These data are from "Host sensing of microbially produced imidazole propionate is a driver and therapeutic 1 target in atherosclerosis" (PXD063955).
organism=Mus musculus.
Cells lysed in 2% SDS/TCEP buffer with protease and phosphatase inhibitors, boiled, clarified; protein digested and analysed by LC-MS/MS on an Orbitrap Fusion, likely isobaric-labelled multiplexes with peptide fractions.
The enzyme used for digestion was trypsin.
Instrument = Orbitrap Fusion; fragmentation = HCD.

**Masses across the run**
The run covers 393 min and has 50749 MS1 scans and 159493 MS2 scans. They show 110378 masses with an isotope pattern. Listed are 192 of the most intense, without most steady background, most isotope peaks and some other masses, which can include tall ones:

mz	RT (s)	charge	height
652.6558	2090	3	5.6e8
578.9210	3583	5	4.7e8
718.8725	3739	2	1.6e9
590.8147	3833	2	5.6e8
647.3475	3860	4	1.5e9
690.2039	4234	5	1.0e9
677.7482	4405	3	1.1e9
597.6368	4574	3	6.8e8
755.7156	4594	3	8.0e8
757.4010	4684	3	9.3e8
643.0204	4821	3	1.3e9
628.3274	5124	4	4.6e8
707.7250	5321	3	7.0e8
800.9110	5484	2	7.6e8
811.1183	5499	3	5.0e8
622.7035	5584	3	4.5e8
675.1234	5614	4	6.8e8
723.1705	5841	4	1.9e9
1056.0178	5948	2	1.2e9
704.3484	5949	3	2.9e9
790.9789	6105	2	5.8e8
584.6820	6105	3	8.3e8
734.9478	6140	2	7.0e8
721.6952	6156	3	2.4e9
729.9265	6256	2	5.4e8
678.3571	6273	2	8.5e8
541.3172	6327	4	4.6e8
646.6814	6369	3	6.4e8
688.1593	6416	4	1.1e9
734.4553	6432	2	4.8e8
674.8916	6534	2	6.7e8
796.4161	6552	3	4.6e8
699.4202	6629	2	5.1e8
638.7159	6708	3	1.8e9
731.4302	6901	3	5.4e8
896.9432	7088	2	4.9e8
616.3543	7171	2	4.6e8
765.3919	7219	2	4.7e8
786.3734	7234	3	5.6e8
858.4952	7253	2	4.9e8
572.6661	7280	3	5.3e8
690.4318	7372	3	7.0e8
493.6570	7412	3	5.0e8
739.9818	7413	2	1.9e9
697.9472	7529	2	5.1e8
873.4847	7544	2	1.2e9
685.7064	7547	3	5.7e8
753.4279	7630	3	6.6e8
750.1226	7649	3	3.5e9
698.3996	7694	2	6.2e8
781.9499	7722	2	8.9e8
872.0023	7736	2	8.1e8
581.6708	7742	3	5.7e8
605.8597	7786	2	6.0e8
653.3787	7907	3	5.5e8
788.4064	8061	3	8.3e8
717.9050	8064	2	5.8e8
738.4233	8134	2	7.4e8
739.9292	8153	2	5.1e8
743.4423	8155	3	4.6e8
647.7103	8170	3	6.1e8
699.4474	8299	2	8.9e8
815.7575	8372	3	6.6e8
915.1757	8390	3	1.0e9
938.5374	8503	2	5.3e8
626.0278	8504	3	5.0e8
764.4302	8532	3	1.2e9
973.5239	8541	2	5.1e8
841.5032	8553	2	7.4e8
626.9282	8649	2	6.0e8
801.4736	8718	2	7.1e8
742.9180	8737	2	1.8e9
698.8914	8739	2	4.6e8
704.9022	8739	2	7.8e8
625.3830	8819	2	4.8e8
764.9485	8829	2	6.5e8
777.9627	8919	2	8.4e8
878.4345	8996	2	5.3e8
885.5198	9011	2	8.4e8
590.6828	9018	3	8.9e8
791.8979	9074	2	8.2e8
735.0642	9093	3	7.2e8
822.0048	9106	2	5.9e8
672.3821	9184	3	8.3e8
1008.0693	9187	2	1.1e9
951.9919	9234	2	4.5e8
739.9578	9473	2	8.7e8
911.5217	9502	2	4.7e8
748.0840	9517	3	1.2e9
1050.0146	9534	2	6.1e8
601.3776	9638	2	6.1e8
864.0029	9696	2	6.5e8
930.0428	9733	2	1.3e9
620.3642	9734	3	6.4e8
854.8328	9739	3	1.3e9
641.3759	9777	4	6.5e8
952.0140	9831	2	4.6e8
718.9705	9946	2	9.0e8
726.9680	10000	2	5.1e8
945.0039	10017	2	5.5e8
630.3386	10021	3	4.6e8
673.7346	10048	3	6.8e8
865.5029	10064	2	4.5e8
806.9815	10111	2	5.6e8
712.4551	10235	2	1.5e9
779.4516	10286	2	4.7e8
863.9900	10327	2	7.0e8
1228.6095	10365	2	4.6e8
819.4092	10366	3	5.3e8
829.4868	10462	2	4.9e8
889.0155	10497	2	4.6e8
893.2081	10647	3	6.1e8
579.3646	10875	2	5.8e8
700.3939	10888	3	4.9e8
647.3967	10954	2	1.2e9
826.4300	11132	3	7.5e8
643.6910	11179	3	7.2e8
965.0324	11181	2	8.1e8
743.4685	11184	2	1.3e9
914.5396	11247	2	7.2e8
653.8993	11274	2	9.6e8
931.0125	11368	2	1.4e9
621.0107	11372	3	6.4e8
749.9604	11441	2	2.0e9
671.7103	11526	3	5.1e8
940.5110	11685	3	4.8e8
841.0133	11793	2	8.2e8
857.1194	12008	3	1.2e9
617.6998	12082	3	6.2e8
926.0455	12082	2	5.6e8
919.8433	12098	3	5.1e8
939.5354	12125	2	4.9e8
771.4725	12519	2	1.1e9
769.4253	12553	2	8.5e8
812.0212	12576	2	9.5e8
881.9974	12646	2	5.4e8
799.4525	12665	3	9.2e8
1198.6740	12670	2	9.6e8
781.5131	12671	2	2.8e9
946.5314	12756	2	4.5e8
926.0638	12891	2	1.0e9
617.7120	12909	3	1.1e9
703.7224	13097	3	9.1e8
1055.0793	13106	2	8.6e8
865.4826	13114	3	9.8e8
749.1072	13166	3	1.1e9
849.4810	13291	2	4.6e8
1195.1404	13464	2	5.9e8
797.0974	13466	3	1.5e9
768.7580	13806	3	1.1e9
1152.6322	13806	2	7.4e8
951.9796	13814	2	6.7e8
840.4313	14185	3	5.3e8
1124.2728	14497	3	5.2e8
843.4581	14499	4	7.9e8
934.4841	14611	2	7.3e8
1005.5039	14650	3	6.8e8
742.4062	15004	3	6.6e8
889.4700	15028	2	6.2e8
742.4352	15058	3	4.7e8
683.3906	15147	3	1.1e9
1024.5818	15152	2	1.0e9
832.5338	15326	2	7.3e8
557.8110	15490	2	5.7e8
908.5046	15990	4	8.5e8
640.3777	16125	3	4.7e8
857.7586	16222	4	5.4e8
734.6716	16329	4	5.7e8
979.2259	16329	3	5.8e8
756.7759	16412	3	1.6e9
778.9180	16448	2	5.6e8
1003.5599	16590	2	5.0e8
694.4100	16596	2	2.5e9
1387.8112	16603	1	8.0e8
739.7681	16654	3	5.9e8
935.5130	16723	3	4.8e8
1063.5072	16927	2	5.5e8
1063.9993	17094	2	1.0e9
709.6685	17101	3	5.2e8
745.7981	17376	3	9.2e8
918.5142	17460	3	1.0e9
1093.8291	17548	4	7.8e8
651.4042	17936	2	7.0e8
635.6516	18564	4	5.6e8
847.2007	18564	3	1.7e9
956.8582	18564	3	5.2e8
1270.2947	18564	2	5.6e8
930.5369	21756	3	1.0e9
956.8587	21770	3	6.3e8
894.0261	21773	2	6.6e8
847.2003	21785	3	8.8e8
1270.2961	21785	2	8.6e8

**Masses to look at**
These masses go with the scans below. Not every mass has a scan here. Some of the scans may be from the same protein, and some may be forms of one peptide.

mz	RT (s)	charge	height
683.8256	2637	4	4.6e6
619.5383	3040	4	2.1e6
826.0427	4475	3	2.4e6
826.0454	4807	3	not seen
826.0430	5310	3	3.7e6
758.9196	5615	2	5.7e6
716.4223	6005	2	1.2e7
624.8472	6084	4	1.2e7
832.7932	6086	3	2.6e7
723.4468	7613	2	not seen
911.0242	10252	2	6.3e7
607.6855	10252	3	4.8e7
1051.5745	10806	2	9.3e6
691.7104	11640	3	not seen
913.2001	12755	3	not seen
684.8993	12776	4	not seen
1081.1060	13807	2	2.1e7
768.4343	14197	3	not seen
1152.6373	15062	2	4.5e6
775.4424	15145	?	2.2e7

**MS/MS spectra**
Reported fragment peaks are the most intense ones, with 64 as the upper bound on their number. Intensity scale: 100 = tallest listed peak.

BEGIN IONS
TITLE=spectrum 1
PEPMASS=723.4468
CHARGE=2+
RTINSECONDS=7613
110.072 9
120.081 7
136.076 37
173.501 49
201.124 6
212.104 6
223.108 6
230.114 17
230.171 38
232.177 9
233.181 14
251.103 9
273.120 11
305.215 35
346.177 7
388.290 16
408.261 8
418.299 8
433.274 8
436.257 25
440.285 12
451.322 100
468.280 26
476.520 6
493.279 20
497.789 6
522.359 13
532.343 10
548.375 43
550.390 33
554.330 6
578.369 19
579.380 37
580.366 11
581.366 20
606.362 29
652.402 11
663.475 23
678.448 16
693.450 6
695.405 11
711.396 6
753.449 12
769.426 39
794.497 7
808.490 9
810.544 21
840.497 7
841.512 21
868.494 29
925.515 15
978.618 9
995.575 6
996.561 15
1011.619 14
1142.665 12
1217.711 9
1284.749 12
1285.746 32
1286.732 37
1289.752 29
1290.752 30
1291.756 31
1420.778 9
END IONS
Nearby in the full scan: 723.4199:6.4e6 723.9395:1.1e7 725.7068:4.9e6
Top candidate: [TMTpro]-YLATIEK[TMTpro] - 0.90 / [TMTpro]-YIATIEK[TMTpro] - 0.10
Peak labels (first sequence):
* 451.322 = y1
* 136.076 = Y immonium
* 305.215 = whole tag
* 468.280 = b1
* 581.366 = b2
* 440.285 = a1
* 753.449 = b4
* 652.402 = b3
* 580.366 = y2
* 978.618 = y6
* 433.274 = y5++
* 794.497 = y4
* 995.575 = b6
* 693.450 = y3
Probable second peptide in the scan: [TMTpro]-MGIYVGAK[TMTpro]/2 at m/z 723.94, with b2 493.279, y2 522.359, y3 579.380, b3 606.362, y4 678.448, b4 769.426, y5 841.512, b5 868.494, b6 925.515, b7 996.561, y7 1011.619

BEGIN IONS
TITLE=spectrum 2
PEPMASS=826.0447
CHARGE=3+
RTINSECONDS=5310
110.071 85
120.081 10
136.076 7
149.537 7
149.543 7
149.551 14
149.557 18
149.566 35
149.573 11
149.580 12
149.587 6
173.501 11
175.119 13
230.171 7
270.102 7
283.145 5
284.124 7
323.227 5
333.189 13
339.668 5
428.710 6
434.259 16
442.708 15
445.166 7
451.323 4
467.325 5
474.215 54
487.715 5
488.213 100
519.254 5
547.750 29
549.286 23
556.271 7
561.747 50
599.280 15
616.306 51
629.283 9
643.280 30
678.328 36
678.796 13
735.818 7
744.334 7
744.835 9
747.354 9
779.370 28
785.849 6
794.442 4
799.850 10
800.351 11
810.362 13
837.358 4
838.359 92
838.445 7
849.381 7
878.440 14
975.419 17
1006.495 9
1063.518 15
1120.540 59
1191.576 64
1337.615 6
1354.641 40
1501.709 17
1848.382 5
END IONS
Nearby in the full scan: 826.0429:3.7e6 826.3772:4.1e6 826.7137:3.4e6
Top candidate: [TMTpro]-EN[Deamidated]EC[Carbamidomethyl]HFYAGGQVYPGEASR - 0.99
Peak labels:
* 488.213 = b5++
* 838.359 = b4
* 110.071 = H immonium
* 1191.576 = y12
* 1120.540 = y11
* 616.306 = y6
* 561.747 = b6++
* 1354.641 = y13
* 678.328 = b3
* 643.280 = b7++
* 779.370 = y7
* 549.286 = b2
* 975.419 = b5
* 1501.709 = y14
* 434.259 = b1
* 1063.518 = y10
* 599.280 = y6-NH3
* 878.440 = y8
* 810.362 = a4
* 678.796 = b8++
* 333.189 = y3
* 175.119 = y1
* 800.351 = b11++ 13C
* 799.850 = b11++
* 120.081 = F immonium
* 1006.495 = y9
* 136.076 = Y immonium
* 735.818 = b10++
* 849.381 = b12++
* 284.124 = internal PGE
* 445.166 = internal C[Carbamidomethyl]HF
* 1337.615 = y13-NH3
* 519.254 = y5

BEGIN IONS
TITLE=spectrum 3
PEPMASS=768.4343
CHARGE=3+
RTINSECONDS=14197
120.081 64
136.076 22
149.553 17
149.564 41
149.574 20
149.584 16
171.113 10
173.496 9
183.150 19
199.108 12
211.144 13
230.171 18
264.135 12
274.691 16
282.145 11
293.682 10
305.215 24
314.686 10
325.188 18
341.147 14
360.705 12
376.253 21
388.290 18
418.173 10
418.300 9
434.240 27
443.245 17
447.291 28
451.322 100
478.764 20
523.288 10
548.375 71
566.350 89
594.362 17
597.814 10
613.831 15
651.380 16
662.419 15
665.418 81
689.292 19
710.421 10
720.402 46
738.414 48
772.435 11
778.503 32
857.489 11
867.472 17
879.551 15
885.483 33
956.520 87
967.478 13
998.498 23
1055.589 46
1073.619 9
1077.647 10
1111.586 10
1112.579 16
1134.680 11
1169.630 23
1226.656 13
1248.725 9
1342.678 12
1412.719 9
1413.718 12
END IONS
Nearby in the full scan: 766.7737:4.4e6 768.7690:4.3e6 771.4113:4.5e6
Top candidate: [TMTpro]-AAFGSFAVNGPTTLVDK[TMTpro] - 0.99
Peak labels:
* 451.322 = y1
* 566.350 = y2
* 956.520 = b7
* 665.418 = y3
* 120.081 = F immonium
* 738.414 = b5
* 720.402 = b5-H2O
* 1055.589 = b8
* 885.483 = b6
* 778.503 = y4
* 447.291 = b2
* 305.215 = whole tag
* 1169.630 = b9
* 376.253 = b1
* 867.472 = b6-H2O
* 594.362 = b3
* 651.380 = b4
* 879.551 = y5
* 1226.656 = b10
* 199.108 = internal PT
* 1134.680 = y8
* 857.489 = a6
* 1077.647 = y7
* 710.421 = a5
* 171.113 = internal AV
* 1248.725 = y9

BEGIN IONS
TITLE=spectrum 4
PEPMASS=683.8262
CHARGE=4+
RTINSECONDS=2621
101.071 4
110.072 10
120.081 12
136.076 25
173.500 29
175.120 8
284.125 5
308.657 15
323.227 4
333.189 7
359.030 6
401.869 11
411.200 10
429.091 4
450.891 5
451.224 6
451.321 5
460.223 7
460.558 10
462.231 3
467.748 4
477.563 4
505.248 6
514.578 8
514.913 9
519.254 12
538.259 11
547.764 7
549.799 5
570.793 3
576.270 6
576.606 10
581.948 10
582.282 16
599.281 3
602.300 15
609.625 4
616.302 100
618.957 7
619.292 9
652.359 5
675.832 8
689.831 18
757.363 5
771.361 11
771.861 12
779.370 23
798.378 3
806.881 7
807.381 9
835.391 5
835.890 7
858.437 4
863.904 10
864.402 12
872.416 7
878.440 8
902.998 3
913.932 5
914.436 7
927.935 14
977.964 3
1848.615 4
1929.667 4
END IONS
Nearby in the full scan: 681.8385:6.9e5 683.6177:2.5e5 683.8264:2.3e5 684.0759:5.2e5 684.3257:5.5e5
Relative to scan 2, this peptide measures about 256.16 Da heavier. Shared peaks include that scan's y1, y3, y5, y6, y7 and y8. Shifted by that mass, divided by the ion's charge: that scan's b6++ to 689.831 (b8++ here), b7++ to 771.361 (b9++ here), b8++ to 806.881 (b10++ here), b10++ to 863.904 (b12++ here), b11++ to 927.935 (b13++ here).
Top candidate: [TMTpro]-TRENEC[Carbamidomethyl]HFYAGGQVYPGEASR - 0.99
Peak labels:
* 616.302 = y6
* 136.076 = Y immonium
* 779.370 = y7
* 689.831 = b8++
* 308.657 = y6++
* 927.935 = b13++
* 120.081 = F immonium
* 519.254 = y5
* 771.861 = b9++ 13C
* 864.402 = b12++ 13C
* 771.361 = b9++
* 538.259 = b10+++
* 110.072 = H immonium
* 576.606 = b12+++ 13C
* 460.558 = b8+++ 13C
* 411.200 = b7+++
* 863.904 = b12++
* 619.292 = b13+++ 13C
* 514.913 = b9+++ 13C
* 807.381 = b10++ 13C
* 514.578 = b9+++
* 878.440 = y8
* 175.120 = y1
* 547.764 = b6++
* 460.223 = b8+++
* 835.890 = b11++ 13C
* 333.189 = y3
* 806.881 = b10++
* 618.957 = b13+++
* 576.270 = b12+++
* 835.391 = b11++
* 284.125 = internal PGE
* 101.071 = Q immonium
* 467.748 = b5++
* 462.231 = y4
* 599.281 = y6-NH3

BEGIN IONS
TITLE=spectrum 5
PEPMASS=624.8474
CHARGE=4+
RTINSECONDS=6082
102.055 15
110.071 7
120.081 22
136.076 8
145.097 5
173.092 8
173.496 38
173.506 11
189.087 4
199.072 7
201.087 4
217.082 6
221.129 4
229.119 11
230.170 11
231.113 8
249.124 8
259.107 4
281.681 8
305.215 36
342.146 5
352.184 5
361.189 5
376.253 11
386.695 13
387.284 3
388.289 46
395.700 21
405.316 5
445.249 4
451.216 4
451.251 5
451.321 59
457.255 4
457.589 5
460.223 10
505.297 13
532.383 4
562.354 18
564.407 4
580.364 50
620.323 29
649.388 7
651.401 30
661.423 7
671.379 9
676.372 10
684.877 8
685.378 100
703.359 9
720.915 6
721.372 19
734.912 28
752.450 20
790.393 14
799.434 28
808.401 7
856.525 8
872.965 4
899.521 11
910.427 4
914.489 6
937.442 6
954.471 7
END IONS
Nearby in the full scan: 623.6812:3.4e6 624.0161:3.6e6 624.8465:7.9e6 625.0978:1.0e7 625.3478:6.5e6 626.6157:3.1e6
Top candidate: [TMTpro]-AEDTSEK[TMTpro]VEFTAEK[TMTpro] - 0.99
Peak labels:
* 685.378 = b7++
* 451.321 = y1
* 580.364 = y2
* 305.215 = whole tag
* 651.401 = y3
* 620.323 = b3
* 799.434 = b9++
* 734.912 = b8++
* 120.081 = F immonium
* 752.450 = y4
* 721.372 = b4
* 562.354 = y2-H2O
* 102.055 = E immonium
* 790.393 = b5-H2O
* 505.297 = b2
* 229.119 = internal VE
* 899.521 = y5
* 376.253 = b1
* 676.372 = b7-H2O++
* 703.359 = b4-H2O
* 231.113 = internal FT-H2O
* 281.681 = y2-H2O++
* 249.124 = internal FT
* 173.092 = internal TA
* 808.401 = b5
* 199.072 = internal DT-H2O
* 661.423 = internal EK[TMTpro]V
* 649.388 = internal SEK[TMTpro]
* 937.442 = b6
* 914.489 = b11-H2O++
* 217.082 = internal DT
* 145.097 = internal TA-CO
* 872.965 = b10++
* 221.129 = internal FT-CO
* 201.087 = internal AE
* 189.087 = internal TS

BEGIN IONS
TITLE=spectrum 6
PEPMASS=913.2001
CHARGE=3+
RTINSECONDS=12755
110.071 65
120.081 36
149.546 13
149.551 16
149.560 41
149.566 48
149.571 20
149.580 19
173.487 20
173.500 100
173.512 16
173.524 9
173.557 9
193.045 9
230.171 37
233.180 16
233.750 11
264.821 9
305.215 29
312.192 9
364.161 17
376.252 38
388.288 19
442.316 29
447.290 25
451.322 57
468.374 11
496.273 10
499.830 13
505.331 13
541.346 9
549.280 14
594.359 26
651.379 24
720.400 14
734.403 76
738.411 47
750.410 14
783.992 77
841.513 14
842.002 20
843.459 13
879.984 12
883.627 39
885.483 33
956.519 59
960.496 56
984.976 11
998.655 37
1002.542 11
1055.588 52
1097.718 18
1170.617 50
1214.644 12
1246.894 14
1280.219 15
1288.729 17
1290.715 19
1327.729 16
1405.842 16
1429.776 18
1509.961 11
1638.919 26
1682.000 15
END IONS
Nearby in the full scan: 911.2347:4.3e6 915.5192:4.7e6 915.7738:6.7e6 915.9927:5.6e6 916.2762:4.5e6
Top candidate: [TMTpro]-AAFGSFAVN[Deamidated]GPTTLVDK[TMTpro]K[TMTpro] with an M+1 precursor - 0.90
Peak labels:
* 783.992 = y9++
* 956.519 = b7
* 451.322 = y1
* 1055.588 = b8
* 1170.617 = b9
* 738.411 = b5
* 883.627 = y2
* 376.252 = b1
* 998.655 = y3
* 120.081 = F immonium
* 885.483 = b6
* 305.215 = whole tag
* 442.316 = y2++
* 594.359 = b3
* 447.290 = b2
* 651.379 = b4
* 1097.718 = y4
* 1682.000 = y10
* 720.400 = b5-H2O
* 841.513 = y10++
* 499.830 = y3++
* 1509.961 = y8

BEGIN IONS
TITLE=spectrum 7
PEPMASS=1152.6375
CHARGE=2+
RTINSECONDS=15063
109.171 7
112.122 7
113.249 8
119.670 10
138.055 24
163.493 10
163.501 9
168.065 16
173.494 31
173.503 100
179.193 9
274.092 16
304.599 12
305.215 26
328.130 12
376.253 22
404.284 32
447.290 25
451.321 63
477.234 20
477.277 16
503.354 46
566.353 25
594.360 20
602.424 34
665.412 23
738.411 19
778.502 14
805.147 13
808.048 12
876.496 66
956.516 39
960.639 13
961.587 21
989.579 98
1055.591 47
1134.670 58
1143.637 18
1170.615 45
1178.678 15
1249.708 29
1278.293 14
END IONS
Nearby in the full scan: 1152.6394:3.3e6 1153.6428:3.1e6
Relative to scan 3, the neutral mass is about 0.98 Da heavier. Shared peaks include scan 3's b5, b7, b8, y1, y2, y3, y4 and y8. Moved by the same mass: that scan's b9 to 1170.615, y9 to 1249.708.
Top candidate: [TMTpro]-AAFGSFAVN[Deamidated]GPTTLVDK[TMTpro] - 0.90
Peak labels:
* 451.321 = y1
* 1134.670 = y8
* 1055.591 = b8
* 1170.615 = b9
* 956.516 = b7
* 1249.708 = y9
* 305.215 = whole tag
* 566.353 = y2
* 447.290 = b2
* 665.412 = y3
* 376.253 = b1
* 594.360 = b3
* 738.411 = b5
* 1143.637 = precursor-H2O++
* 778.502 = y4

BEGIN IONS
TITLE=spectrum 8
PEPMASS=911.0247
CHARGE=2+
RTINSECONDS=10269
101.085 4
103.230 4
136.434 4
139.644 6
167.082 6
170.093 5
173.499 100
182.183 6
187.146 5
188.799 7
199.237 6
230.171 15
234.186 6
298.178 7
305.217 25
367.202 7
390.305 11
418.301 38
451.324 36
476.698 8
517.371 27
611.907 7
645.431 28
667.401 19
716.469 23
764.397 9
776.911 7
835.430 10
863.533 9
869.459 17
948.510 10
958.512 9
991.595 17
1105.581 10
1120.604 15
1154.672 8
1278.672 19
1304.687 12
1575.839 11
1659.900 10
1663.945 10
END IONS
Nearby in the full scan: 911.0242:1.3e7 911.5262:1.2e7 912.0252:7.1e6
Top candidate: [TMTpro]-LVQAFQYTDK[TMTpro] - 0.99
Peak labels:
* 418.301 = b1
* 451.324 = y1
* 645.431 = b3
* 517.371 = b2
* 305.217 = whole tag
* 716.469 = b4
* 667.401 = y3
* 991.595 = b6
* 1304.687 = y8
* 390.305 = a1
* 1105.581 = y6
* 958.512 = y5
* 863.533 = b5
* 1154.672 = b7

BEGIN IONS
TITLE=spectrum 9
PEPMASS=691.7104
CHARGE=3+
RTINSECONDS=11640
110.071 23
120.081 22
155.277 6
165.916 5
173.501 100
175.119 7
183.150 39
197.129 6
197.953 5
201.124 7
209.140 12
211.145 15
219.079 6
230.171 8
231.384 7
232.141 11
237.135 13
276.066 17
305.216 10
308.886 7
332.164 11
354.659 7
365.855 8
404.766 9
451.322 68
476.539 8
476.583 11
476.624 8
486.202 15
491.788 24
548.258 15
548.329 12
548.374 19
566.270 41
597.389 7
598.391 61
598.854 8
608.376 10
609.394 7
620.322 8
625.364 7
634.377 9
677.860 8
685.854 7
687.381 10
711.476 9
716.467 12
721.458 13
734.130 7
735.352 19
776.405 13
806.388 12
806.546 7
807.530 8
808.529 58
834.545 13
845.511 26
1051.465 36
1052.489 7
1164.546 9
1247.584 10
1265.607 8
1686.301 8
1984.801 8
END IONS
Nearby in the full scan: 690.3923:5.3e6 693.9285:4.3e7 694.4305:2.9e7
Top candidate: HVNTNPLC[Carbamidomethyl]DLTPIFK[TMTpro] - 0.99
Peak labels:
* 451.322 = y1
* 598.391 = y2
* 808.529 = y4
* 566.270 = b5
* 183.150 = internal PL-CO
* 1051.465 = b9
* 110.071 = H immonium
* 120.081 = F immonium
* 276.066 = internal C[Carbamidomethyl]D
* 211.145 = internal PL
* 486.202 = internal PLC[Carbamidomethyl]D
* 548.258 = b5-H2O
* 776.405 = b7
* 237.135 = b2
* 209.140 = a2
* 332.164 = b6++
* 305.216 = whole tag
* 1247.584 = b11-H2O
* 404.766 = y4++
* 1164.546 = b10
* 711.476 = y3
* 1265.607 = b11

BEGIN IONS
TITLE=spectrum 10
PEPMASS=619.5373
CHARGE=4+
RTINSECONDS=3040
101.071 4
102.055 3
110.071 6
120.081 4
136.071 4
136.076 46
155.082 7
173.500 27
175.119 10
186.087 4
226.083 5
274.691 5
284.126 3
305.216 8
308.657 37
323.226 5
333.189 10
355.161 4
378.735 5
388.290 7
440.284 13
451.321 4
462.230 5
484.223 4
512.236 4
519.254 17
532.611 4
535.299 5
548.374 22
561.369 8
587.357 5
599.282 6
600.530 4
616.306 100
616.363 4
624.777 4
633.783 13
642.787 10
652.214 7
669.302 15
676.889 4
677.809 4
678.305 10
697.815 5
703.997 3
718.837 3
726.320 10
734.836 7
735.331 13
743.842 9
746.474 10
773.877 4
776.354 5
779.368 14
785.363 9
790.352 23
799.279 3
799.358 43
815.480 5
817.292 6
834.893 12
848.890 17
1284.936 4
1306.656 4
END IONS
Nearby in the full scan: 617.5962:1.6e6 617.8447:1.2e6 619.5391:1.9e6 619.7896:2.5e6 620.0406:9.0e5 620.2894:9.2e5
Compared with scan 2, this peptide measures about 0.99 Da lighter. The peaks in common include scan 2's y1, y3, y5, y6 and y7. Shifted by that mass, divided by the ion's charge: that scan's b7++ to 642.787, b8++ to 678.305, b10++ to 735.331, b11++ to 799.358, b12++ to 848.890.
Top candidate: [TMTpro]-ENEC[Carbamidomethyl]HFYAGGQVYPGEASR - 0.99
Peak labels:
* 616.306 = y6
* 136.076 = Y immonium
* 799.358 = b11++
* 308.657 = y6++
* 790.352 = b11-H2O++
* 519.254 = y5
* 848.890 = b12++
* 669.302 = b8-H2O++
* 779.368 = y7
* 735.331 = b10++
* 633.783 = b7-H2O++
* 678.305 = b8++
* 333.189 = y3
* 726.320 = b10-H2O++
* 642.787 = b7++
* 175.119 = y1
* 305.216 = whole tag
* 155.082 = internal PG
* 599.282 = y6-NH3
* 110.071 = H immonium
* 697.815 = b9-H2O++
* 462.230 = y4
* 355.161 = internal PGEA
* 101.071 = Q immonium
* 186.087 = internal GQ
* 120.081 = F immonium
* 284.126 = internal PGE
* 102.055 = E immonium

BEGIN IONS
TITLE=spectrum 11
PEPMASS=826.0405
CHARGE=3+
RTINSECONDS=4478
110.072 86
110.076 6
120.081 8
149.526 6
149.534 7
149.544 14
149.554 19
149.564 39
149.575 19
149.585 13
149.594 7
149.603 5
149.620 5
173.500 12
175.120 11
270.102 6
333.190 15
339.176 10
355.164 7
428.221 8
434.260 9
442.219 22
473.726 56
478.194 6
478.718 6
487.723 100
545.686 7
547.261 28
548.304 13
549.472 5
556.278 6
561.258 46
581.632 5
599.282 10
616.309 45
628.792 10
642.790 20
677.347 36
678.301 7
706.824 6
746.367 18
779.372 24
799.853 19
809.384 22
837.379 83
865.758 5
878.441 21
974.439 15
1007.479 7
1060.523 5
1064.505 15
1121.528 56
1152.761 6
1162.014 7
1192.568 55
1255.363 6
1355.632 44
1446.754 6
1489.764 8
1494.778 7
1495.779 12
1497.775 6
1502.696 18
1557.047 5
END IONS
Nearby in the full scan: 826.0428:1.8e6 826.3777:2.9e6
The same precursor as scan 2, but 14 min earlier. A modification may sit on another residue here, which would move the fragments between the two sites. Shared peaks include that scan's b1, b11++, y1, y3, y6, y7 and y8.
Top candidate: [TMTpro]-ENEC[Carbamidomethyl]HFYAGGQ[Deamidated]VYPGEASR - 0.99
Peak labels:
* 487.723 = b5++
* 110.072 = H immonium
* 837.379 = b4
* 1121.528 = y11
* 1192.568 = y12
* 561.258 = b6++
* 616.309 = y6
* 1355.632 = y13
* 677.347 = b3
* 779.372 = y7
* 809.384 = a4
* 878.441 = y8
* 642.790 = b7++
* 799.853 = b11++
* 1502.696 = y14
* 974.439 = b5
* 1064.505 = y10
* 333.190 = y3
* 548.304 = b2
* 175.120 = y1
* 599.282 = y6-NH3
* 434.260 = b1
* 120.081 = F immonium
* 355.164 = internal PGEA
* 1007.479 = y9
* 478.718 = b5-H2O++
* 706.824 = b9++

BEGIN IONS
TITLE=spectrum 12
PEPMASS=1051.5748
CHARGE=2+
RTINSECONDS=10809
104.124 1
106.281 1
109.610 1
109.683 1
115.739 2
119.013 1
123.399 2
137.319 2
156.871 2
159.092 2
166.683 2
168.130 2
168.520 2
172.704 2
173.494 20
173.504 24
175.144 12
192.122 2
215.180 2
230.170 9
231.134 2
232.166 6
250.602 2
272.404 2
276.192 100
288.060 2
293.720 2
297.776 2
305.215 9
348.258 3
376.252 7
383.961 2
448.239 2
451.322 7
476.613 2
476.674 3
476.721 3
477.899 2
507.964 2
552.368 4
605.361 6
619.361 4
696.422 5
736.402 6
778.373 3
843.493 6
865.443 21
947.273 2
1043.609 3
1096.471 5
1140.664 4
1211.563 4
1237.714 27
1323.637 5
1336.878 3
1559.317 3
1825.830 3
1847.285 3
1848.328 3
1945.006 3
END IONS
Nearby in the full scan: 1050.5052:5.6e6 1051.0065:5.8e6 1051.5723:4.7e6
Top candidate: [TMTpro]-ATAGMEPPSLFGSTK[TMTpro] - 0.99
Peak labels:
* 1237.714 = y9
* 865.443 = b6
* 305.215 = whole tag
* 451.322 = y1
* 376.252 = b1
* 843.493 = y5
* 605.361 = b4
* 736.402 = b5
* 696.422 = y4
* 1140.664 = y8
* 552.368 = y2
* 619.361 = y9++
* 1043.609 = y7
* 348.258 = a1

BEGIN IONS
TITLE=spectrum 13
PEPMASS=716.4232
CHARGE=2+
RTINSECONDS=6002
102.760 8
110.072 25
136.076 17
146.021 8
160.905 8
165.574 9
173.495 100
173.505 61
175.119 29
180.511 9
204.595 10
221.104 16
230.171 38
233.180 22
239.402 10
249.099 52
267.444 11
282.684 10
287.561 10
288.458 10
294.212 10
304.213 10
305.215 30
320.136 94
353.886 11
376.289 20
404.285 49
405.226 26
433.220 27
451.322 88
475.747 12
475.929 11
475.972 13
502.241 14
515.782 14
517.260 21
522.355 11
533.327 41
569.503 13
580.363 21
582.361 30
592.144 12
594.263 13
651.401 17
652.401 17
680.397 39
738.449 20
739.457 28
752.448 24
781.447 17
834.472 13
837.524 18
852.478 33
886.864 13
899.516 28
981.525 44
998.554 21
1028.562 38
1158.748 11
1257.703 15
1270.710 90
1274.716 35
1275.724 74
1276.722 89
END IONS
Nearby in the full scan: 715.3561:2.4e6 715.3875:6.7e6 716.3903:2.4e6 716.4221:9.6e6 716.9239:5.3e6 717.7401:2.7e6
Compared with scan 5, the neutral mass is about 1064.53 Da lighter. Shared peaks include that scan's y1, y2, y3, y4 and y5.
Top candidate: [TMTpro]-VEFTAEK[TMTpro] - 0.99
Peak labels:
* 451.322 = y1
* 404.285 = b1
* 981.525 = b6
* 533.327 = b2
* 680.397 = b3
* 1028.562 = y6
* 852.478 = b5
* 305.215 = whole tag
* 899.516 = y5
* 752.448 = y4
* 580.363 = y2
* 376.289 = a1
* 652.401 = a3
* 781.447 = b4
* 651.401 = y3
* 834.472 = b5-H2O

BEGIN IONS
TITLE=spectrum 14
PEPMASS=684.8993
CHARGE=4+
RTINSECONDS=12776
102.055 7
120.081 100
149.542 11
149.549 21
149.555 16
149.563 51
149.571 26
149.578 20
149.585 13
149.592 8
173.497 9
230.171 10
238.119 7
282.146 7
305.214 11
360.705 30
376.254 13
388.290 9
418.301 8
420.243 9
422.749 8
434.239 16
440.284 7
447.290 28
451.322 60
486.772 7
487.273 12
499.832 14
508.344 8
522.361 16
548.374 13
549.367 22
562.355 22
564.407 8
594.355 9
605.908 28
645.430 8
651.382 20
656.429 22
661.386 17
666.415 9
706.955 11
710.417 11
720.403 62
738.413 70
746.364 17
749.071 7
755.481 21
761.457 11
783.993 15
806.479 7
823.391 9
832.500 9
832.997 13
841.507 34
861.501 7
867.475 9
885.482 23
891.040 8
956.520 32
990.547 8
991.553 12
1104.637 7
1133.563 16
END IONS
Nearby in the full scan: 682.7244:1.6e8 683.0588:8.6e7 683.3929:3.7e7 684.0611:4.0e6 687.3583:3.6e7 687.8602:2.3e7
Against scan 7, this peptide measures about 432.31 Da heavier. Shared peaks include scan 7's b1, b2, b3, b5, b7 and y1.
Top candidate: [TMTpro]-AAFGSFAVN[Deamidated]GPTTLVDK[TMTpro]K[TMTpro] - 0.90
Peak labels:
* 120.081 = F immonium
* 738.413 = b5
* 720.403 = b5-H2O
* 451.322 = y1
* 841.507 = y10++
* 956.520 = b7
* 447.290 = b2
* 605.908 = y5++
* 885.482 = b6
* 656.429 = y6++
* 549.367 = y4++
* 755.481 = y8++
* 651.382 = b4
* 783.993 = y9++
* 499.832 = y3++
* 832.997 = y10-NH3++
* 376.254 = b1
* 710.417 = a5
* 706.955 = y7++
* 305.214 = whole tag
* 594.355 = b3
* 832.500 = y10-H2O++
* 867.475 = b6-H2O
* 891.040 = y11++

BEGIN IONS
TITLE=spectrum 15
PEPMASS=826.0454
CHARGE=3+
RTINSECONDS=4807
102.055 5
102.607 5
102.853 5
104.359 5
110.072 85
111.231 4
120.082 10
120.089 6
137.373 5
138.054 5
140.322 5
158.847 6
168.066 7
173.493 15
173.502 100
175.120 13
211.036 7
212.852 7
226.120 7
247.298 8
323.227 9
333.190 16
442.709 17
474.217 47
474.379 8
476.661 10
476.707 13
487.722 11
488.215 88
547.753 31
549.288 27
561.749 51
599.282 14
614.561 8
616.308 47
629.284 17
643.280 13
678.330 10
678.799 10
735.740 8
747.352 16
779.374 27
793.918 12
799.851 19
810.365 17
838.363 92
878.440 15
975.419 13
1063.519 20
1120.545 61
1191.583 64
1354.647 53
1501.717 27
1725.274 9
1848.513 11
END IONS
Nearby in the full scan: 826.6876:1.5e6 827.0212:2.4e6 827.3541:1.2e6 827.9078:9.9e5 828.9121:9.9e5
The same precursor as scan 2, but 8 min earlier. Recurring here: that scan's y6, y7, y8, y10, y11, y12, y13 and y14.
Top candidate: [TMTpro]-EN[Deamidated]EC[Carbamidomethyl]HFYAGGQVYPGEASR - 0.98
Peak labels:
* 838.363 = b4
* 488.215 = b5++
* 110.072 = H immonium
* 1191.583 = y12
* 1120.545 = y11
* 1354.647 = y13
* 561.749 = b6++
* 616.308 = y6
* 549.288 = b2
* 779.374 = y7
* 1501.717 = y14
* 1063.519 = y10
* 799.851 = b11++
* 810.365 = a4
* 333.190 = y3
* 878.440 = y8
* 599.282 = y6-NH3
* 643.280 = b7++
* 975.419 = b5
* 175.120 = y1
* 120.082 = F immonium
* 678.330 = b3
* 678.799 = b8++
* 102.055 = E immonium

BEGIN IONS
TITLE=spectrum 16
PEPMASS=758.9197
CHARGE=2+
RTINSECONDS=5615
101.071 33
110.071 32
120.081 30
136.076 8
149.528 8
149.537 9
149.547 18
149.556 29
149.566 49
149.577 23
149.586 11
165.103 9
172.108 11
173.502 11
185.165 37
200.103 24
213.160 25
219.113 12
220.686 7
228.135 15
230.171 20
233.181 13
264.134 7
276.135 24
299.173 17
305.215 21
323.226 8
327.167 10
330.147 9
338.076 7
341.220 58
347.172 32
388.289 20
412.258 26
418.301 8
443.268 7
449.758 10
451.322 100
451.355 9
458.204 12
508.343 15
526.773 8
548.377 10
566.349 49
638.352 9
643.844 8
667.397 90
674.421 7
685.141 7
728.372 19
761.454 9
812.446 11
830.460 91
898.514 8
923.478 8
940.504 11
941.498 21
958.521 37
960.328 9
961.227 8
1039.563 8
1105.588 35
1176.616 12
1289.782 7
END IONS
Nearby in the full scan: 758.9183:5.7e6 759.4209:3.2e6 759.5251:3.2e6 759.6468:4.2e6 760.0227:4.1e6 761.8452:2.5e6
Relative to scan 8, the neutral mass is about 304.21 Da lighter. Recurring here: that scan's y1, y3, y5 and y6. Shifted by that mass: scan 8's b2 to 213.160, b3 to 341.220, b4 to 412.258.
Top candidate: LVQAFQYTDK[TMTpro] - 0.99
Peak labels:
* 451.322 = y1
* 830.460 = y4
* 667.397 = y3
* 341.220 = b3
* 566.349 = y2
* 958.521 = y5
* 185.165 = a2
* 1105.588 = y6
* 101.071 = Q immonium
* 347.172 = internal QAF
* 120.081 = F immonium
* 412.258 = b4
* 213.160 = b2
* 200.103 = internal QA
* 276.135 = internal FQ
* 941.498 = y5-NH3
* 305.215 = whole tag
* 299.173 = internal VQA
* 228.135 = internal VQ
* 219.113 = internal AF
* 1176.616 = y7
* 940.504 = y5-H2O
* 812.446 = y4-H2O
* 172.108 = internal QA-CO
* 136.076 = Y immonium
* 643.844 = y8-H2O++

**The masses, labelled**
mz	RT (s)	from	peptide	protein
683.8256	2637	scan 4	[TMTpro]-TRENEC[Carbamidomethyl]HFYAGGQVYPGEASR	Prdx4
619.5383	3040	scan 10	[TMTpro]-ENEC[Carbamidomethyl]HFYAGGQVYPGEASR	Prdx4
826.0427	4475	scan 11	[TMTpro]-ENEC[Carbamidomethyl]HFYAGGQ[Deamidated]VYPGEASR	Prdx4
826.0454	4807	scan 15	[TMTpro]-EN[Deamidated]EC[Carbamidomethyl]HFYAGGQVYPGEASR	Prdx4
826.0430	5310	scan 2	[TMTpro]-EN[Deamidated]EC[Carbamidomethyl]HFYAGGQVYPGEASR	Prdx4
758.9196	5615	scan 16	LVQAFQYTDK[TMTpro]	Prdx4
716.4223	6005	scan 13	[TMTpro]-VEFTAEK[TMTpro]	Nup50
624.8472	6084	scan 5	[TMTpro]-AEDTSEK[TMTpro]VEFTAEK[TMTpro]	Nup50
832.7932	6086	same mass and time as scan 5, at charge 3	[TMTpro]-AEDTSEK[TMTpro]VEFTAEK[TMTpro]	Nup50
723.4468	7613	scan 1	[TMTpro]-YLATIEK[TMTpro]	Nup50 (or a close relative)
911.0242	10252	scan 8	[TMTpro]-LVQAFQYTDK[TMTpro]	Prdx4
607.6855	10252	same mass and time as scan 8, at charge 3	[TMTpro]-LVQAFQYTDK[TMTpro]	Prdx4
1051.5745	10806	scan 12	[TMTpro]-ATAGMEPPSLFGSTK[TMTpro]	Nup50
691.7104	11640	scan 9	HVNTNPLC[Carbamidomethyl]DLTPIFK[TMTpro]	Nup50
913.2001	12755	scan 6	[TMTpro]-AAFGSFAVN[Deamidated]GPTTLVDK[TMTpro]K[TMTpro] with an M+1 precursor	Nup50
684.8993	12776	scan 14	[TMTpro]-AAFGSFAVN[Deamidated]GPTTLVDK[TMTpro]K[TMTpro]	Nup50
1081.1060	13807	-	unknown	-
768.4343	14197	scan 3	[TMTpro]-AAFGSFAVNGPTTLVDK[TMTpro]	Nup50
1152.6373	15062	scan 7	[TMTpro]-AAFGSFAVN[Deamidated]GPTTLVDK[TMTpro]	Nup50
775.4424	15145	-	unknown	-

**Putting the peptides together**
- Scans 1, 3, 5, 6, 7, 9, 12, 13 and 14: 7 peptides of Nuclear pore complex protein Nup50 (Nup50, Q9JIH2). These scans cover residues 110-127, 173-187, 192-198, 215-229 and 243-256 of its 466 residues. 1 of the peptides could also come from a close relative.
- Scans 2, 4, 8, 10, 11, 15 and 16: 3 peptides of Peroxiredoxin-4 (Prdx4, O08807). These scans cover residues 49-69 and 234-243 of its 274 residues.